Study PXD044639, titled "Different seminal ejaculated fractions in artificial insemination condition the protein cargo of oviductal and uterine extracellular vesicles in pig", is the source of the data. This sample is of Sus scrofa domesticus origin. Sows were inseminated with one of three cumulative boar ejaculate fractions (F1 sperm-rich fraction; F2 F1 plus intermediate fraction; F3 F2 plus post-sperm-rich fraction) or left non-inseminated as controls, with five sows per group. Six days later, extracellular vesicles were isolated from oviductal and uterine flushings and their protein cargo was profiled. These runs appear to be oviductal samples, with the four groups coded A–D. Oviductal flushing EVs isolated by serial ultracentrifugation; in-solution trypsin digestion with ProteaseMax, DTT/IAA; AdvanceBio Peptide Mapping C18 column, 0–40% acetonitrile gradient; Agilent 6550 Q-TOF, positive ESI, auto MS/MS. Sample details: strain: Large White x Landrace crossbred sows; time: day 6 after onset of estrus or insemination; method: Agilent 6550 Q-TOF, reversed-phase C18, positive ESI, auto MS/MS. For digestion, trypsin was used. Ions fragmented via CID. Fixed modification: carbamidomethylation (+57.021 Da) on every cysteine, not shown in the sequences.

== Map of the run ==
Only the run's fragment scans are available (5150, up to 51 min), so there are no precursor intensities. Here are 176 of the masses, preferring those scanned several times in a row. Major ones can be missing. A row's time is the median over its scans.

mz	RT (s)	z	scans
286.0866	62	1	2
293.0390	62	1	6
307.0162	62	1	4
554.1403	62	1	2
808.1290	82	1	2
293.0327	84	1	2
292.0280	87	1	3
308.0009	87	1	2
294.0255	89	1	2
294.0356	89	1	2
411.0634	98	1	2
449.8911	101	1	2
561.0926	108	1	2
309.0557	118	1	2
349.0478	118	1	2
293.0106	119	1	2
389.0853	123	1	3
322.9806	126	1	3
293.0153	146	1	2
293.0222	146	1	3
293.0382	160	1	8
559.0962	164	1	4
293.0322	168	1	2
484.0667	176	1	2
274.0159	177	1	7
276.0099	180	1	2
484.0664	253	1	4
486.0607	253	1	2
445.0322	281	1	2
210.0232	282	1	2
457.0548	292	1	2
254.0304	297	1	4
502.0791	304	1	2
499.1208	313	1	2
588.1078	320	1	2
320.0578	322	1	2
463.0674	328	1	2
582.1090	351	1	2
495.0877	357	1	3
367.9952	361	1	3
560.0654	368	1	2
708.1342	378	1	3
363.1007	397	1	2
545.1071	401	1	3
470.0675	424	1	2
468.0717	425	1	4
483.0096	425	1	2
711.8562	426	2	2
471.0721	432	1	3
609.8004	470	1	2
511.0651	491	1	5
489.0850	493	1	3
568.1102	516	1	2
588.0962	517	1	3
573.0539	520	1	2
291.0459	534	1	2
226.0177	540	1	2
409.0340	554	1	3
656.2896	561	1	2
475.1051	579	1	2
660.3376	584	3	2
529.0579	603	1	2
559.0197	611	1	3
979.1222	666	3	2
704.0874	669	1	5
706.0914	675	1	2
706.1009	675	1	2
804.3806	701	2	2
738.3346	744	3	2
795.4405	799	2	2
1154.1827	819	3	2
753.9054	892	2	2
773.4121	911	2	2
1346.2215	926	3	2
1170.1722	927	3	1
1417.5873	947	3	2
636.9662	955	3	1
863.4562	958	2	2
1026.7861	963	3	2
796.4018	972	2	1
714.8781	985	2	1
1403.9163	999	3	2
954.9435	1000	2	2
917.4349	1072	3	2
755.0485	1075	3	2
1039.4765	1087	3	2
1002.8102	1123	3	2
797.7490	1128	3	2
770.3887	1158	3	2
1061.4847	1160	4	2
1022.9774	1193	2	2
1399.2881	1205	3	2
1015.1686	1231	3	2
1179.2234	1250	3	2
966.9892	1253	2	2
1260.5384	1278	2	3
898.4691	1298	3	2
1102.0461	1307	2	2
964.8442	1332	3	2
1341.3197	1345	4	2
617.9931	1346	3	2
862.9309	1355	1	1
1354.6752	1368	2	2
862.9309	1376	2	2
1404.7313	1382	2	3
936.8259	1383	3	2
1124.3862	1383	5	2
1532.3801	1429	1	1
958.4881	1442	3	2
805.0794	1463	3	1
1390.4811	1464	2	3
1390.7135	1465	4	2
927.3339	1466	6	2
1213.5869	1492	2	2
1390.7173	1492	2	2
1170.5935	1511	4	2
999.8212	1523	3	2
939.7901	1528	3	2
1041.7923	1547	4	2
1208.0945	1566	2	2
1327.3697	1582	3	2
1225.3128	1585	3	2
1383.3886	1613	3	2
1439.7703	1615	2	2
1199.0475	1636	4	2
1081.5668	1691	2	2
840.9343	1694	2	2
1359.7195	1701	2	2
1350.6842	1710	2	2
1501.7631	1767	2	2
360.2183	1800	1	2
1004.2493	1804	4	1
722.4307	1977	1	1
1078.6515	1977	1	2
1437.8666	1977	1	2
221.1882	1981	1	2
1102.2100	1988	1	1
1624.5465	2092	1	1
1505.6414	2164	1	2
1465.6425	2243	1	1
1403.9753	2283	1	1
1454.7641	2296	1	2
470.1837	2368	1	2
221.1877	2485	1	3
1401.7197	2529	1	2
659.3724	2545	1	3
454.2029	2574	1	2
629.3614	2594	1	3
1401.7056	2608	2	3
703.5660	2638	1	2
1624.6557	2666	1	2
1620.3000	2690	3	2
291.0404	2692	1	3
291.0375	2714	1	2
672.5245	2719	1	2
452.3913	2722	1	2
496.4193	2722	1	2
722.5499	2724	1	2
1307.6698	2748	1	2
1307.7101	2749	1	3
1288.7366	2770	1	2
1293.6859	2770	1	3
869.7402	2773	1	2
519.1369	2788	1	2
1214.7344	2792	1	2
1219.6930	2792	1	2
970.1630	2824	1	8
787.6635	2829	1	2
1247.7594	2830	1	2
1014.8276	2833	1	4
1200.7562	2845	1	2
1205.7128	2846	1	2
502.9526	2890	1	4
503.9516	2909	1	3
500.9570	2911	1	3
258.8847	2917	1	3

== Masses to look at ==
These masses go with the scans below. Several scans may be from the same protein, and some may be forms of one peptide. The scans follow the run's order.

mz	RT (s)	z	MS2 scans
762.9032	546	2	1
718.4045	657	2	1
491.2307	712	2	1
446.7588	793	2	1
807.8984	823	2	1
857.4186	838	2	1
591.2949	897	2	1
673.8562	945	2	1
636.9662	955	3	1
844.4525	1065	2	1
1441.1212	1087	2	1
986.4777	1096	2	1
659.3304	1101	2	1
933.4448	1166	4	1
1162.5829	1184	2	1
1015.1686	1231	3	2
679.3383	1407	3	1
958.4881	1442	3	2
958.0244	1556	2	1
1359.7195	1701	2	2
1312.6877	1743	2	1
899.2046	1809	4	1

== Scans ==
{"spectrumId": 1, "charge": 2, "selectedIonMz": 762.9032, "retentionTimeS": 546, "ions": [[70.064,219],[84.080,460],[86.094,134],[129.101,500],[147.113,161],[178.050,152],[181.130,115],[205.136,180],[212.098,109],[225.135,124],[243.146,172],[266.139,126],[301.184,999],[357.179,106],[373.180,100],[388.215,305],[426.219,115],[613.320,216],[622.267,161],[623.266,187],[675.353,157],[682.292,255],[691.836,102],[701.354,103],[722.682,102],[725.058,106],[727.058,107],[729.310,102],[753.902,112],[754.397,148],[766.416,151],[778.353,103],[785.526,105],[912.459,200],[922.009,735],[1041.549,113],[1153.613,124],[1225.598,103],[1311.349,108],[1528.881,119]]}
Peak assignments:
mz,ion
70.064,imm. P
84.080,imm. K-NH3
86.094,imm. L/I
129.101,y1-H2O
147.113,y1
225.135,b2-H2O
243.146,b2
301.184,y3
388.215,y4
613.320,b6
753.902,precursor-H2O²⁺
754.397,precursor-NH3²⁺
766.416,y9-NH3
912.459,b9
1153.613,y13
Candidate sequences:
#1 KNELGAEAVGPASPGK - fairly high
Protein: Oviduct-specific glycoprotein (OVGP1, Q28990)

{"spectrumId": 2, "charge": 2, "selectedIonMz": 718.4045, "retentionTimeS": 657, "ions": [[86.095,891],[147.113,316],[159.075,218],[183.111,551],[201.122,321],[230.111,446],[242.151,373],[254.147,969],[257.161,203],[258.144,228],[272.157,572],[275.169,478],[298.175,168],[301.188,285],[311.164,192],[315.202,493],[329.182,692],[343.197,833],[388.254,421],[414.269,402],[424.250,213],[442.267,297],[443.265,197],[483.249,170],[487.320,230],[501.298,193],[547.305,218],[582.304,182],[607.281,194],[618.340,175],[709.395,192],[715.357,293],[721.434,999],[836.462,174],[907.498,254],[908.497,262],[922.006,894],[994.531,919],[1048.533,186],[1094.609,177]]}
Peak assignments:
mz,ion
86.095,imm. L/I
147.113,y1
159.075,internal-SA
183.111,b2-H2O
201.122,b2
230.111,internal-SAA
242.151,internal-IQ
254.147,b3-H2O
257.161,y2-H2O
258.144,y2-NH3
272.157,b3
275.169,y2
315.202,a4
329.182,internal-SAAV
343.197,b4
388.254,y3
414.269,a5
424.250,b5-H2O
442.267,b5
487.320,y4
547.305,y10²⁺
618.340,y12²⁺
709.395,precursor-H2O²⁺
715.357,b8
721.434,y6
836.462,y7
907.498,y8
908.497,y8 isotope
994.531,y9
1048.533,b11
Candidate sequences:
#1 LSAAVSADPHVIQK - high
Protein: Oviduct-specific glycoprotein (OVGP1, Q28990)

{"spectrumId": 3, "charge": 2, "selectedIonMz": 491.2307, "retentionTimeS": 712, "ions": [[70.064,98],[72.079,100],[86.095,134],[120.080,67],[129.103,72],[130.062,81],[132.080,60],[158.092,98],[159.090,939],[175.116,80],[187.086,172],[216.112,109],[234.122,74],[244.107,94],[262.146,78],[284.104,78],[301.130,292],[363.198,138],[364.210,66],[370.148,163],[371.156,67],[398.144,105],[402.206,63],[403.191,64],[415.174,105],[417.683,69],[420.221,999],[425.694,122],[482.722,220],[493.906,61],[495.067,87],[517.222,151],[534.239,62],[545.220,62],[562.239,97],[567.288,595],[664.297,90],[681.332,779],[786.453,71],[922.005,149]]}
Peak assignments:
mz,ion
120.080,imm. F
158.092,y1-NH3
159.090,imm. W
175.116,y1
216.112,internal-GW-CO
244.107,internal-GW
262.146,y2
301.130,b3
363.198,y3
398.144,b4-NH3
402.206,y4-H2O
403.191,y4-NH3
415.174,b4
420.221,y4
425.694,y7-NH3²⁺
482.722,precursor-NH3²⁺
545.220,b5-NH3
562.239,b5
567.288,y5
664.297,y6-NH3
681.332,y6
Candidate sequences:
#1 GGWNFGTSR - high
Protein: Oviduct-specific glycoprotein (OVGP1, Q28990)

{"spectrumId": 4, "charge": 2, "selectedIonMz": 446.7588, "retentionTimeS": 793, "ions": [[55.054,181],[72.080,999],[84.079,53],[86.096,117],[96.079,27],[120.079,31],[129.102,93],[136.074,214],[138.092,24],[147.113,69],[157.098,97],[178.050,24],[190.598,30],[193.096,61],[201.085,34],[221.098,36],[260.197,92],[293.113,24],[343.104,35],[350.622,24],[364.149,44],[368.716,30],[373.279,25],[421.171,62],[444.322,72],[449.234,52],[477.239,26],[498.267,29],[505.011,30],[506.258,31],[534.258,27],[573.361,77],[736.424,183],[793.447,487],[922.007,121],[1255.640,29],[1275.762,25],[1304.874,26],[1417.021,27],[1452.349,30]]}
Peak assignments:
mz,ion
72.080,imm. V
86.096,imm. L/I
129.102,a2
136.074,imm. Y
147.113,y1
157.098,b2
260.197,y2
293.113,internal-YE
364.149,internal-YEA
368.716,y6²⁺
373.279,y3
421.171,internal-GYEA
444.322,y4
573.361,y5
736.424,y6
793.447,y7
Candidate sequences:
#1 VGYEAILK - high
Protein: G protein-coupled receptor class C group 5 member C (GPRC5C, A0A287BM30)

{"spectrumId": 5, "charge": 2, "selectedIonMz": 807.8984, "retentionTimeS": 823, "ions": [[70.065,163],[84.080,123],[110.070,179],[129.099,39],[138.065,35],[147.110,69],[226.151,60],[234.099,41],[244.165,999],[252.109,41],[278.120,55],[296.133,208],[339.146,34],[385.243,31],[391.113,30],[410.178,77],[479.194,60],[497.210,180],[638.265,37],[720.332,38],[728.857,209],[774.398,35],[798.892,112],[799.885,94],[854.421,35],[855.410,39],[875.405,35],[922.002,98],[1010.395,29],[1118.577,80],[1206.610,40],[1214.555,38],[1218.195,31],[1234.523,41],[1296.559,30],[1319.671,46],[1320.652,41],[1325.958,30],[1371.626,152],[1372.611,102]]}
Peak assignments:
mz,ion
70.065,imm. P
84.080,imm. K-NH3
110.070,imm. H
147.110,y1
244.165,y2
252.109,internal-HN
278.120,b3-H2O
296.133,b3
410.178,b4
479.194,b5-H2O
497.210,b5
720.332,y13-NH3²⁺
728.857,y13²⁺
798.892,precursor-H2O²⁺
854.421,b8
1118.577,y10
1319.671,y12
1371.626,b13
Candidate sequences:
#1 TGHNSPLFSLSDDPK - high
Protein: Oviduct-specific glycoprotein (OVGP1, Q28990)

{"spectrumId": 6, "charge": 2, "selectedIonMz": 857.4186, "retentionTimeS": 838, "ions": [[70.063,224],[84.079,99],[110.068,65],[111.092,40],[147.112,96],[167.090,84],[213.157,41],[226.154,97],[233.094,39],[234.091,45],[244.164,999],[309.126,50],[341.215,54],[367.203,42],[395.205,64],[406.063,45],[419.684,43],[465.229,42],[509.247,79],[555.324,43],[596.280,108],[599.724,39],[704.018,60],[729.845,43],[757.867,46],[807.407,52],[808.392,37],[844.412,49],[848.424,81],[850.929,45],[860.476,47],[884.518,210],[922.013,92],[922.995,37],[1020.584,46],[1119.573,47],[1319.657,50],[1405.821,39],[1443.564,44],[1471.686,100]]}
Relative to scan 5, the neutral mass is about 99.04 Da heavier. Shared peaks include scan 5's y1, y2 and y12.
Peak assignments:
mz,ion
70.063,imm. P
110.068,imm. H
147.112,y1
226.154,y2-H2O
244.164,y2
395.205,b4
509.247,b5
596.280,b6
848.424,precursor-H2O²⁺
1319.657,y12
Candidate sequences:
#1 VTGHNSPLFSLSDDPK - fairly high
Protein: Oviduct-specific glycoprotein (OVGP1, Q28990)

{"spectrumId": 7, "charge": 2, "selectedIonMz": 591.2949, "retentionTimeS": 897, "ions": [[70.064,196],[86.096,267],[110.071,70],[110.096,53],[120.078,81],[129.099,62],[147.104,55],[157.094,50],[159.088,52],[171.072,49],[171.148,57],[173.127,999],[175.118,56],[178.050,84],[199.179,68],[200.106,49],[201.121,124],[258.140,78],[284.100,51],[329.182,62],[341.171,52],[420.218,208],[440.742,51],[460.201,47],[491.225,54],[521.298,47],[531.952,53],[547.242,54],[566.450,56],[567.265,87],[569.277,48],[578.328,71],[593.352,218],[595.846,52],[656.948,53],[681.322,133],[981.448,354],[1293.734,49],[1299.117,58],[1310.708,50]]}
Compared with scan 3, this peptide measures about 200.13 Da heavier. Recurring here: scan 3's y1, y4 and y6.
Peak assignments:
mz,ion
86.096,imm. L/I
120.078,imm. F
159.088,imm. W
173.127,a2
175.118,y1
201.121,b2
258.140,b3
341.171,y6²⁺
420.218,y4
491.225,y9²⁺
681.322,y6
981.448,y9
Candidate sequences:
#1 SIGGWNFGTSR - fairly high
Protein: Oviduct-specific glycoprotein (OVGP1, Q28990)

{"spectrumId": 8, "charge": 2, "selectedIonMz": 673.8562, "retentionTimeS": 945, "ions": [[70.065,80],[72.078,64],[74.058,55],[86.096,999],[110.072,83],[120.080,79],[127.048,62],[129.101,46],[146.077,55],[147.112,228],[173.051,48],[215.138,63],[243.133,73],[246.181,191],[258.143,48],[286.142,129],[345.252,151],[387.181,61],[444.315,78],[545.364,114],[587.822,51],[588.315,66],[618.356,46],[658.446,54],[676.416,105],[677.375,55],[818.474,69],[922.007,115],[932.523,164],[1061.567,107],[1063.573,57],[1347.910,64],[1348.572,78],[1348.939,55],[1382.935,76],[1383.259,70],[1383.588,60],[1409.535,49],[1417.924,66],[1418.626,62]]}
Peak assignments:
mz,ion
72.078,imm. V
86.096,imm. L/I
129.101,y1-H2O
147.112,y1
215.138,internal-LT
243.133,internal-IE
246.181,y2
258.143,a3
286.142,b3
345.252,y3
444.315,y4
545.364,y5
587.822,y10²⁺
658.446,y6
818.474,y7
932.523,y8
1061.567,y9
Candidate sequences:
#1 GDIENCLTVVVK - high
Protein: Annexin A1 (ANXA1, P19619)

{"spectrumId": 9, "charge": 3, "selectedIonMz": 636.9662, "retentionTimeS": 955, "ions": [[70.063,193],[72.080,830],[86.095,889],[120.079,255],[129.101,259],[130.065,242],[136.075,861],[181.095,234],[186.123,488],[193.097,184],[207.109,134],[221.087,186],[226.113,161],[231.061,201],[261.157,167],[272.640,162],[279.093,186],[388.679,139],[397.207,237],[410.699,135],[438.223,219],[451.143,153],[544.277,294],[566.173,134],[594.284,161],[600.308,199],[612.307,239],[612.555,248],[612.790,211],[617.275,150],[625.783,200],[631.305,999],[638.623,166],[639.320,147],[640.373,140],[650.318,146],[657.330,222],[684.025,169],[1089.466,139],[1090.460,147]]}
Peak assignments:
mz,ion
72.080,imm. V
86.095,imm. L/I
120.079,imm. F
129.101,y1-H2O
136.075,imm. Y
186.123,b2
231.061,internal-DD
272.640,y4²⁺
279.093,internal-YD
397.207,y3
410.699,b7²⁺
451.143,internal-GYDD
544.277,y4
600.308,b5
631.305,y5
639.320,b6-H2O
657.330,b6
1089.466,y9
1090.460,y9 isotope
Candidate sequences:
#1 GKEWVGYDDDISFSYK - fairly high
Protein: Oviduct-specific glycoprotein (OVGP1, Q28990)

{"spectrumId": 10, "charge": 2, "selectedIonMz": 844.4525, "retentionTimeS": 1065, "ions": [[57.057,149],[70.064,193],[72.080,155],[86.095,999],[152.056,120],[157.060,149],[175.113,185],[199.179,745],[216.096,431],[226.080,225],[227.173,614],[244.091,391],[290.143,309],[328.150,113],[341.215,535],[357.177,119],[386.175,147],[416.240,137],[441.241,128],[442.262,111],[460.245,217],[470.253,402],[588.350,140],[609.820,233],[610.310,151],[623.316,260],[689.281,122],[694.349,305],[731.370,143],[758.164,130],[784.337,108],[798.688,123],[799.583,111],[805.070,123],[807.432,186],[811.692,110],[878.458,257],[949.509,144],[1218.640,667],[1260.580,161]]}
Peak assignments:
mz,ion
70.064,imm. P
86.095,imm. L/I
199.179,a2
216.096,internal-NE-CO
226.080,internal-NE-H2O
227.173,b2
244.091,internal-NE
290.143,y2
328.150,internal-EPT
341.215,b3
357.177,internal-INE
442.262,a4
460.245,y4
470.253,b4
609.820,y12²⁺
623.316,y5
694.349,y6
731.370,y14²⁺
807.432,y7
878.458,y8
949.509,y9
1218.640,y12
Candidate sequences:
#1 IINEPTAAAIAYGLDR - high
Protein: Heat shock 70 kDa protein 1B (HSPA1B, Q6S4N2) (or a close relative)

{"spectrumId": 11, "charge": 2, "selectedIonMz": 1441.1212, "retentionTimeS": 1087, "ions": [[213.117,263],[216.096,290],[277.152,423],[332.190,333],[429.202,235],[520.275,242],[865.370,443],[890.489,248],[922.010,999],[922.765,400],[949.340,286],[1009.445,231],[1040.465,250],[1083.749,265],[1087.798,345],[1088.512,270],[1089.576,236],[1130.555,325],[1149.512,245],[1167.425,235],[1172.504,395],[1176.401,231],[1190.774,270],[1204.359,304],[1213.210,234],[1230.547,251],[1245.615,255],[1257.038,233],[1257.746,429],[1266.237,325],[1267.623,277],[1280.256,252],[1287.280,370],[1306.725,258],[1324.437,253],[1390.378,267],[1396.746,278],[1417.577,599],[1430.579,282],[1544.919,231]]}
Peak assignments:
mz,ion
332.190,y3
865.370,b7
Candidate sequences:
#1 EIELYGCPPDFPDEEEEEEEINAK - low
#2 NPDGCLKCFCMGVSRQCTSSSWSR with an M+1 precursor - very low
Protein: Leucine--tRNA ligase, cytoplasmic (A0A8D1IU79), if the peptide is right

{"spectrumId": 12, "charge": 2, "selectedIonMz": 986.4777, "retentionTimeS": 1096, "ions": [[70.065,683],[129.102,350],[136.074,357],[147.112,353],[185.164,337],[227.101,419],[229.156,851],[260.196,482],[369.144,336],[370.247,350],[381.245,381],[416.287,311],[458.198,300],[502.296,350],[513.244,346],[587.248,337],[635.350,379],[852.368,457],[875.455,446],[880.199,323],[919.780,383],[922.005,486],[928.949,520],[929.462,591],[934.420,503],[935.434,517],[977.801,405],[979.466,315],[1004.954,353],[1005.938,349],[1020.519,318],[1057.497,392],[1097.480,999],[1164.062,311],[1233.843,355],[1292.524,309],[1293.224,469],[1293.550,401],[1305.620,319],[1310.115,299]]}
Peak assignments:
mz,ion
70.065,imm. P
129.102,y1-H2O
136.074,imm. Y
147.112,y1
260.196,y2
458.198,b4
502.296,y4
587.248,b5
875.455,y7
928.949,y15²⁺
934.420,b8
1020.519,y8-H2O
1097.480,b9
Candidate sequences:
#1 DARDESIFYPEFNQLK - high
Protein: Oviduct-specific glycoprotein (OVGP1, Q28990)

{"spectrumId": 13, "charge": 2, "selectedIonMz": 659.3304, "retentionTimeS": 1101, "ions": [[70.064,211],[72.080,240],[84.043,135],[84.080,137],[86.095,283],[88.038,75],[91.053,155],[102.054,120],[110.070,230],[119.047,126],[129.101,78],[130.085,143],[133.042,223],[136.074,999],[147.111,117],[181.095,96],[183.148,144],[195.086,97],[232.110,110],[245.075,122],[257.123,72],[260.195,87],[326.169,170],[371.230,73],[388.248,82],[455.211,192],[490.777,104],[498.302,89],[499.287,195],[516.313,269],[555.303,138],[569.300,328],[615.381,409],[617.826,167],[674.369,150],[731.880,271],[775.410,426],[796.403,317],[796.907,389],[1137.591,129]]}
Peak assignments: no ion series assigned
Candidate sequences: not identified

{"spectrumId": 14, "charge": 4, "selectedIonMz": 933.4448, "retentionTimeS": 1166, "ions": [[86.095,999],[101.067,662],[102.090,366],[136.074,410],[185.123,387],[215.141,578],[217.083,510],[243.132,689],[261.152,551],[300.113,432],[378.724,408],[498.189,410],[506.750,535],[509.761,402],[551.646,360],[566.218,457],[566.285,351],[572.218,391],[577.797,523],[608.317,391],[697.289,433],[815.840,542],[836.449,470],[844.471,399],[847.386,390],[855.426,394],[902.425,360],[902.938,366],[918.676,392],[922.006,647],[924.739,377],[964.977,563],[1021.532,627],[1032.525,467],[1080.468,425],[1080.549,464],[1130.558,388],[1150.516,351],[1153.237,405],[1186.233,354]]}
Peak assignments:
mz,ion
86.095,imm. L/I
215.141,a2
243.132,b2
261.152,y2
577.797,y11-H2O²⁺
902.425,b8-H2O
964.977,y18²⁺
1021.532,y19²⁺
1150.516,b21-H2O²⁺
Candidate sequences:
#1 IEDSQPHIPLIDDTDLEEDAALKQNSSPPTSLNK - low
Protein: Calcium-transporting ATPase (A0A8D1L1N1), if the peptide is right

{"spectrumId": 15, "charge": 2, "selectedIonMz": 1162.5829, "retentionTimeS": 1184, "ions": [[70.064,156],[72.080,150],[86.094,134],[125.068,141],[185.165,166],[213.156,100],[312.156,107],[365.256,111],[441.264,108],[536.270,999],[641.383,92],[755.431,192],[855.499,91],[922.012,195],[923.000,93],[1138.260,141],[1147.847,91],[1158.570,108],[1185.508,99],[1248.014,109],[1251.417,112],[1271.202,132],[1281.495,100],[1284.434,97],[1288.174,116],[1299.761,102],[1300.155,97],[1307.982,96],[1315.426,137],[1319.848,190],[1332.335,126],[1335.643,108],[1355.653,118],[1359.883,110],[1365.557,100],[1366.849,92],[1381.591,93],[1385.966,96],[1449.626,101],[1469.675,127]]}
Peak assignments:
mz,ion
70.064,imm. P
72.080,imm. V
86.094,imm. L/I
185.165,a2
213.156,b2
312.156,internal-VDP
536.270,y4
641.383,b6
755.431,b7
1469.675,y13
Candidate sequences:
#1 LVVDLTNVDPDVAYSSVPYEK with an M+1 precursor - low
Protein: Leukotriene A(4) hydrolase (LTA4H, A0A8D0PU24), if the peptide is right

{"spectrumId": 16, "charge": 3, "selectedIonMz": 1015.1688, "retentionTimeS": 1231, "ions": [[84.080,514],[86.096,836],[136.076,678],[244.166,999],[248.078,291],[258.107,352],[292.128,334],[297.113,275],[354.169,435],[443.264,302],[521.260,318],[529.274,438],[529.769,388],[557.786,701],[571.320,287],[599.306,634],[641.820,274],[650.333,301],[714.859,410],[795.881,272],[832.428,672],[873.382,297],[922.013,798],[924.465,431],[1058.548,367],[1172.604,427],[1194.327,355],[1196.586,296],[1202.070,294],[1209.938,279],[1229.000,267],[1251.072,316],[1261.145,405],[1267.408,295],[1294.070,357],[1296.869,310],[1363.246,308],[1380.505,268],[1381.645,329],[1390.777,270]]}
Peak assignments:
mz,ion
84.080,imm. K-NH3
86.096,imm. L/I
136.076,imm. Y
244.166,y2
258.107,internal-EQ
292.128,internal-YQ
354.169,b3-H2O
443.264,y4
529.274,y12²⁺
557.786,y13²⁺
571.320,y6
599.306,b5
641.820,y16-NH3²⁺
650.333,y16²⁺
795.881,y18²⁺
832.428,y9
873.382,b7
924.465,y21²⁺
1196.586,b10
Candidate sequences:
#1 ELEQVCNPIISGLYQGAGGPGAGGFGAQAPK - fairly high
Protein: Heat shock 70 kDa protein 1B (HSPA1B, Q6S4N2)

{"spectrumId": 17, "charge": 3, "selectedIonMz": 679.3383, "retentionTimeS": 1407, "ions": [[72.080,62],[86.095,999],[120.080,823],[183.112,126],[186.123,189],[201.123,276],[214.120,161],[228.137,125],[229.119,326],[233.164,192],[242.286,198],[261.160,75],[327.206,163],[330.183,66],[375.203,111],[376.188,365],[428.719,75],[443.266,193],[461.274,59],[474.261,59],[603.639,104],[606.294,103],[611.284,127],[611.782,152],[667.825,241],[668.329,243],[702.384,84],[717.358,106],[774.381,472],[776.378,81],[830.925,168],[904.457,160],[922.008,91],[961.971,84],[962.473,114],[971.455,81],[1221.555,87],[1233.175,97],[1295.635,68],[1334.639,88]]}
Peak assignments:
mz,ion
72.080,imm. V
86.095,imm. L/I
120.080,imm. F
186.123,internal-NV-CO
201.123,a2
214.120,internal-NV
228.137,internal-IN
229.119,b2
233.164,internal-FI-CO
261.160,internal-FI
327.206,internal-INV
375.203,internal-FIN
376.188,b3
428.719,y7²⁺
606.294,y5
611.284,y10²⁺
611.782,y10²⁺ isotope
667.825,y11²⁺
668.329,y11²⁺ isotope
702.384,b6
717.358,y12²⁺
774.381,y13²⁺
830.925,y14²⁺
904.457,y15²⁺
961.971,y16²⁺
962.473,y16²⁺ isotope
971.455,y8
1221.555,y10
1334.639,y11
Candidate sequences:
#1 LDFINVLSYDLHGSWEK - high
Protein: Oviduct-specific glycoprotein (OVGP1, Q28990)

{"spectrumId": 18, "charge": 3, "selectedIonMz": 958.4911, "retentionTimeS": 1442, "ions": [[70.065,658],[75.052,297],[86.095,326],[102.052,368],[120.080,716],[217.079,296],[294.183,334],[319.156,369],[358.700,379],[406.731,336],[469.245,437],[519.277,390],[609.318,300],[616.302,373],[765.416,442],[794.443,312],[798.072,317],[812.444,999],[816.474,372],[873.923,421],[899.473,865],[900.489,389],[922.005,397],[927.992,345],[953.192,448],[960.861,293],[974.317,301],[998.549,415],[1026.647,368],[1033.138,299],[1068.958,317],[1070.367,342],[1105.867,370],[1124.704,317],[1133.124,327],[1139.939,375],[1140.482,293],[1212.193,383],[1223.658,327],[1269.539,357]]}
Peak assignments:
mz,ion
70.065,imm. P
86.095,imm. L/I
120.080,imm. F
294.183,internal-PPV
319.156,y3
406.731,y8²⁺
469.245,b4-H2O
519.277,y5
609.318,internal-PPVTVN[Deamidated]
616.302,b5
794.443,y8-H2O
812.444,y8
899.473,y9
998.549,y10
1223.658,y12-NH3
Candidate sequences:
#1 EPLFEPVTSLDSFGNLEVSPPVTVN[Deamidated]GK - very low
Protein: Protein-arginine deiminase (A0A8D1EJ03), if the peptide is right

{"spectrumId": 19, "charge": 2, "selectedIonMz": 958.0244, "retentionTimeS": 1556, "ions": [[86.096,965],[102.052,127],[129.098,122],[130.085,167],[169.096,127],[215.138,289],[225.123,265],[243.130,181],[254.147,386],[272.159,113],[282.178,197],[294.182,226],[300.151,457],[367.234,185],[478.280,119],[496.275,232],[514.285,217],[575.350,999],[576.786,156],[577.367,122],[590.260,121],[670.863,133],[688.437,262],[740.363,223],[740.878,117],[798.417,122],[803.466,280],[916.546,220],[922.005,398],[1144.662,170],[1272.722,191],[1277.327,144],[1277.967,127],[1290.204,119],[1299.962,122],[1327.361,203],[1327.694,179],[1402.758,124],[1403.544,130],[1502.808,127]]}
Peak assignments:
mz,ion
86.096,imm. L/I
130.085,y1-NH3
169.096,internal-PA
215.138,a2
225.123,b2-H2O
243.130,b2
272.159,a3
282.178,internal-LPA
294.182,y2
300.151,b3
496.275,b5-H2O
514.285,b5
575.350,y5
688.437,y6
803.466,y7
916.546,y8
1144.662,y10
1272.722,y11
1502.808,y13
Candidate sequences:
#1 ELGLTEQDIIDLPALFK - high
Protein: Protein-arginine deiminase (A0A8D1EJ03)

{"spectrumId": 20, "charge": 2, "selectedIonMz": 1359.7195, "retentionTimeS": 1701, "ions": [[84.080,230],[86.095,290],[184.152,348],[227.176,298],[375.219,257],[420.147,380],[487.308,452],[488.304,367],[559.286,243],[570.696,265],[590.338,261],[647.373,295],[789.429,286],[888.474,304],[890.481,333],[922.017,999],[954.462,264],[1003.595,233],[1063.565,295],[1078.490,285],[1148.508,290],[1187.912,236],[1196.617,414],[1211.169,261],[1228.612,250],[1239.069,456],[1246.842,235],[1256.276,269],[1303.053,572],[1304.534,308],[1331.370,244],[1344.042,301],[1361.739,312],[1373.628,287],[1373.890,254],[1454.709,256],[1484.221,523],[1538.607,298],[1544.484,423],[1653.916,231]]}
Peak assignments:
mz,ion
84.080,imm. K-NH3
86.095,imm. L/I
227.176,b2
375.219,y3
488.304,y4
888.474,b8
1003.595,y9
1361.739,y12
Candidate sequences:
#1 ILGLDYNVINEINEDSTLLTILDK - fairly high
Protein: Outer dynein arm-docking complex subunit 2 (ODAD2, A0A480NQN9)

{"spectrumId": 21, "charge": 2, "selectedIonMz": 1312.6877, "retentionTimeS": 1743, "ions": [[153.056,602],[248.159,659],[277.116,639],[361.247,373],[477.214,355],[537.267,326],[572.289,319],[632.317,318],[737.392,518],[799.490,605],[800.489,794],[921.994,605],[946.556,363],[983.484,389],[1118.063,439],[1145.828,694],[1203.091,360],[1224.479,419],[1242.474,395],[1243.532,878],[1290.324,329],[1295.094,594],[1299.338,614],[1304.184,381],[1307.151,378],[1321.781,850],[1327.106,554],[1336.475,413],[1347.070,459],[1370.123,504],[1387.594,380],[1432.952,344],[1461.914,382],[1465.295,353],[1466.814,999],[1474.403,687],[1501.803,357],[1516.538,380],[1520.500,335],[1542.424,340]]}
Peak assignments:
mz,ion
248.159,y2
277.116,b2
361.247,y3
537.267,b4
737.392,b6
799.490,y7
946.556,y8
1118.063,y20²⁺
Candidate sequences:
#1 FELFSLSGTFGTEYVFPEVLLTK - fairly high
Protein: CN hydrolase domain-containing protein (VNN2, A0A4X1V8P2)

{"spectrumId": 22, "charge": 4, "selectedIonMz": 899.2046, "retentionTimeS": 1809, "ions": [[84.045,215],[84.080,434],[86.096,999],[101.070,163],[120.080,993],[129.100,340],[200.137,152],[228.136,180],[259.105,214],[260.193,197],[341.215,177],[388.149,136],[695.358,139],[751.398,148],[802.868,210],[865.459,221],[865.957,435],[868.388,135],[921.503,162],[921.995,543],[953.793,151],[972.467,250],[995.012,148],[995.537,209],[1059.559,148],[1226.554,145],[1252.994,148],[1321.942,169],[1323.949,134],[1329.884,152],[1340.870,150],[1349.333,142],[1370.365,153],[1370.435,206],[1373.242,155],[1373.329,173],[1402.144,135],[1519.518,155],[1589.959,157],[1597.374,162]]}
Peak assignments:
mz,ion
84.045,imm. E-H2O
84.080,imm. K-NH3
86.096,imm. L/I
101.070,imm. Q
120.080,imm. F
228.136,internal-IGG
260.193,y2
388.149,internal-SDGQ
751.398,y14²⁺
802.868,b14²⁺
865.459,y16²⁺
865.957,y16²⁺ isotope
921.995,y17²⁺
972.467,b9
995.537,y18²⁺
Candidate sequences:
#1 KLDLDSDGQLDFQEFLN[Deamidated]LIGGLAIACHDSFIK - very low
#2 KLDLDSDGQLDFQEFLNLIGGLAIACHDSFIK with an M+1 precursor - very low
Protein: Protein S100-A11 (S100A11, P31950), if the peptide is right

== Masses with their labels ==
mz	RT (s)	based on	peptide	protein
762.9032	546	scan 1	KNELGAEAVGPASPGK	OVGP1
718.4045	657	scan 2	LSAAVSADPHVIQK	OVGP1
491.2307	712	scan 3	GGWNFGTSR	OVGP1
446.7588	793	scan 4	VGYEAILK	GPRC5C
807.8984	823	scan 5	TGHNSPLFSLSDDPK	OVGP1
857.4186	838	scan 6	VTGHNSPLFSLSDDPK	OVGP1
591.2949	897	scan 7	SIGGWNFGTSR	OVGP1
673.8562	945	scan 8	GDIENCLTVVVK	ANXA1
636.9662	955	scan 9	GKEWVGYDDDISFSYK	OVGP1
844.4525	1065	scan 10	IINEPTAAAIAYGLDR	HSPA1B (or a close relative)
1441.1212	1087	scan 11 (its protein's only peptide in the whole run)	EIELYGCPPDFPDEEEEEEEINAK (uncertain)	Leucine--tRNA ligase, cytoplasmic (A0A8D1IU79), if the peptide is right (rests on one peptide)
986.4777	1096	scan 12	DARDESIFYPEFNQLK	OVGP1
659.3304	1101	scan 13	no label	-
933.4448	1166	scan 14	IEDSQPHIPLIDDTDLEEDAALKQNSSPPTSLNK (uncertain)	Calcium-transporting ATPase (A0A8D1L1N1), if the peptide is right
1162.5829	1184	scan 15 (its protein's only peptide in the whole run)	LVVDLTNVDPDVAYSSVPYEK with an M+1 precursor (uncertain)	LTA4H, if the peptide is right (rests on one peptide)
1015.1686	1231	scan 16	ELEQVCNPIISGLYQGAGGPGAGGFGAQAPK	HSPA1B
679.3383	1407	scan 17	LDFINVLSYDLHGSWEK	OVGP1
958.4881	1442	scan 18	EPLFEPVTSLDSFGNLEVSPPVTVN[Deamidated]GK (only a guess)	Protein-arginine deiminase (A0A8D1EJ03), if the peptide is right
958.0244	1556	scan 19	ELGLTEQDIIDLPALFK	Protein-arginine deiminase (A0A8D1EJ03)
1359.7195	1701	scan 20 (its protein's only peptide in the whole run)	ILGLDYNVINEINEDSTLLTILDK	ODAD2 (rests on one peptide)
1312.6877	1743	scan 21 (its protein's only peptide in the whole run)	FELFSLSGTFGTEYVFPEVLLTK	VNN2 (rests on one peptide)
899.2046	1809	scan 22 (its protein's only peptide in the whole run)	KLDLDSDGQLDFQEFLN[Deamidated]LIGGLAIACHDSFIK (only a guess)	S100A11, if the peptide is right (rests on one peptide)

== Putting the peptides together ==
- Scans 1, 2, 3, 5, 6, 7, 9, 12 and 17: 9 peptides of Oviduct-specific glycoprotein (OVGP1, Q28990). These scans cover residues 70-85, 96-106, 181-194, 205-237, 274-289 and 325-340 of its 527 residues.
- Scans 10 and 16: 2 peptides of Heat shock 70 kDa protein 1B (HSPA1B, Q6S4N2). These scans cover residues 172-187 and 598-628 of its 641 residues. 1 of the peptides could also come from a close relative.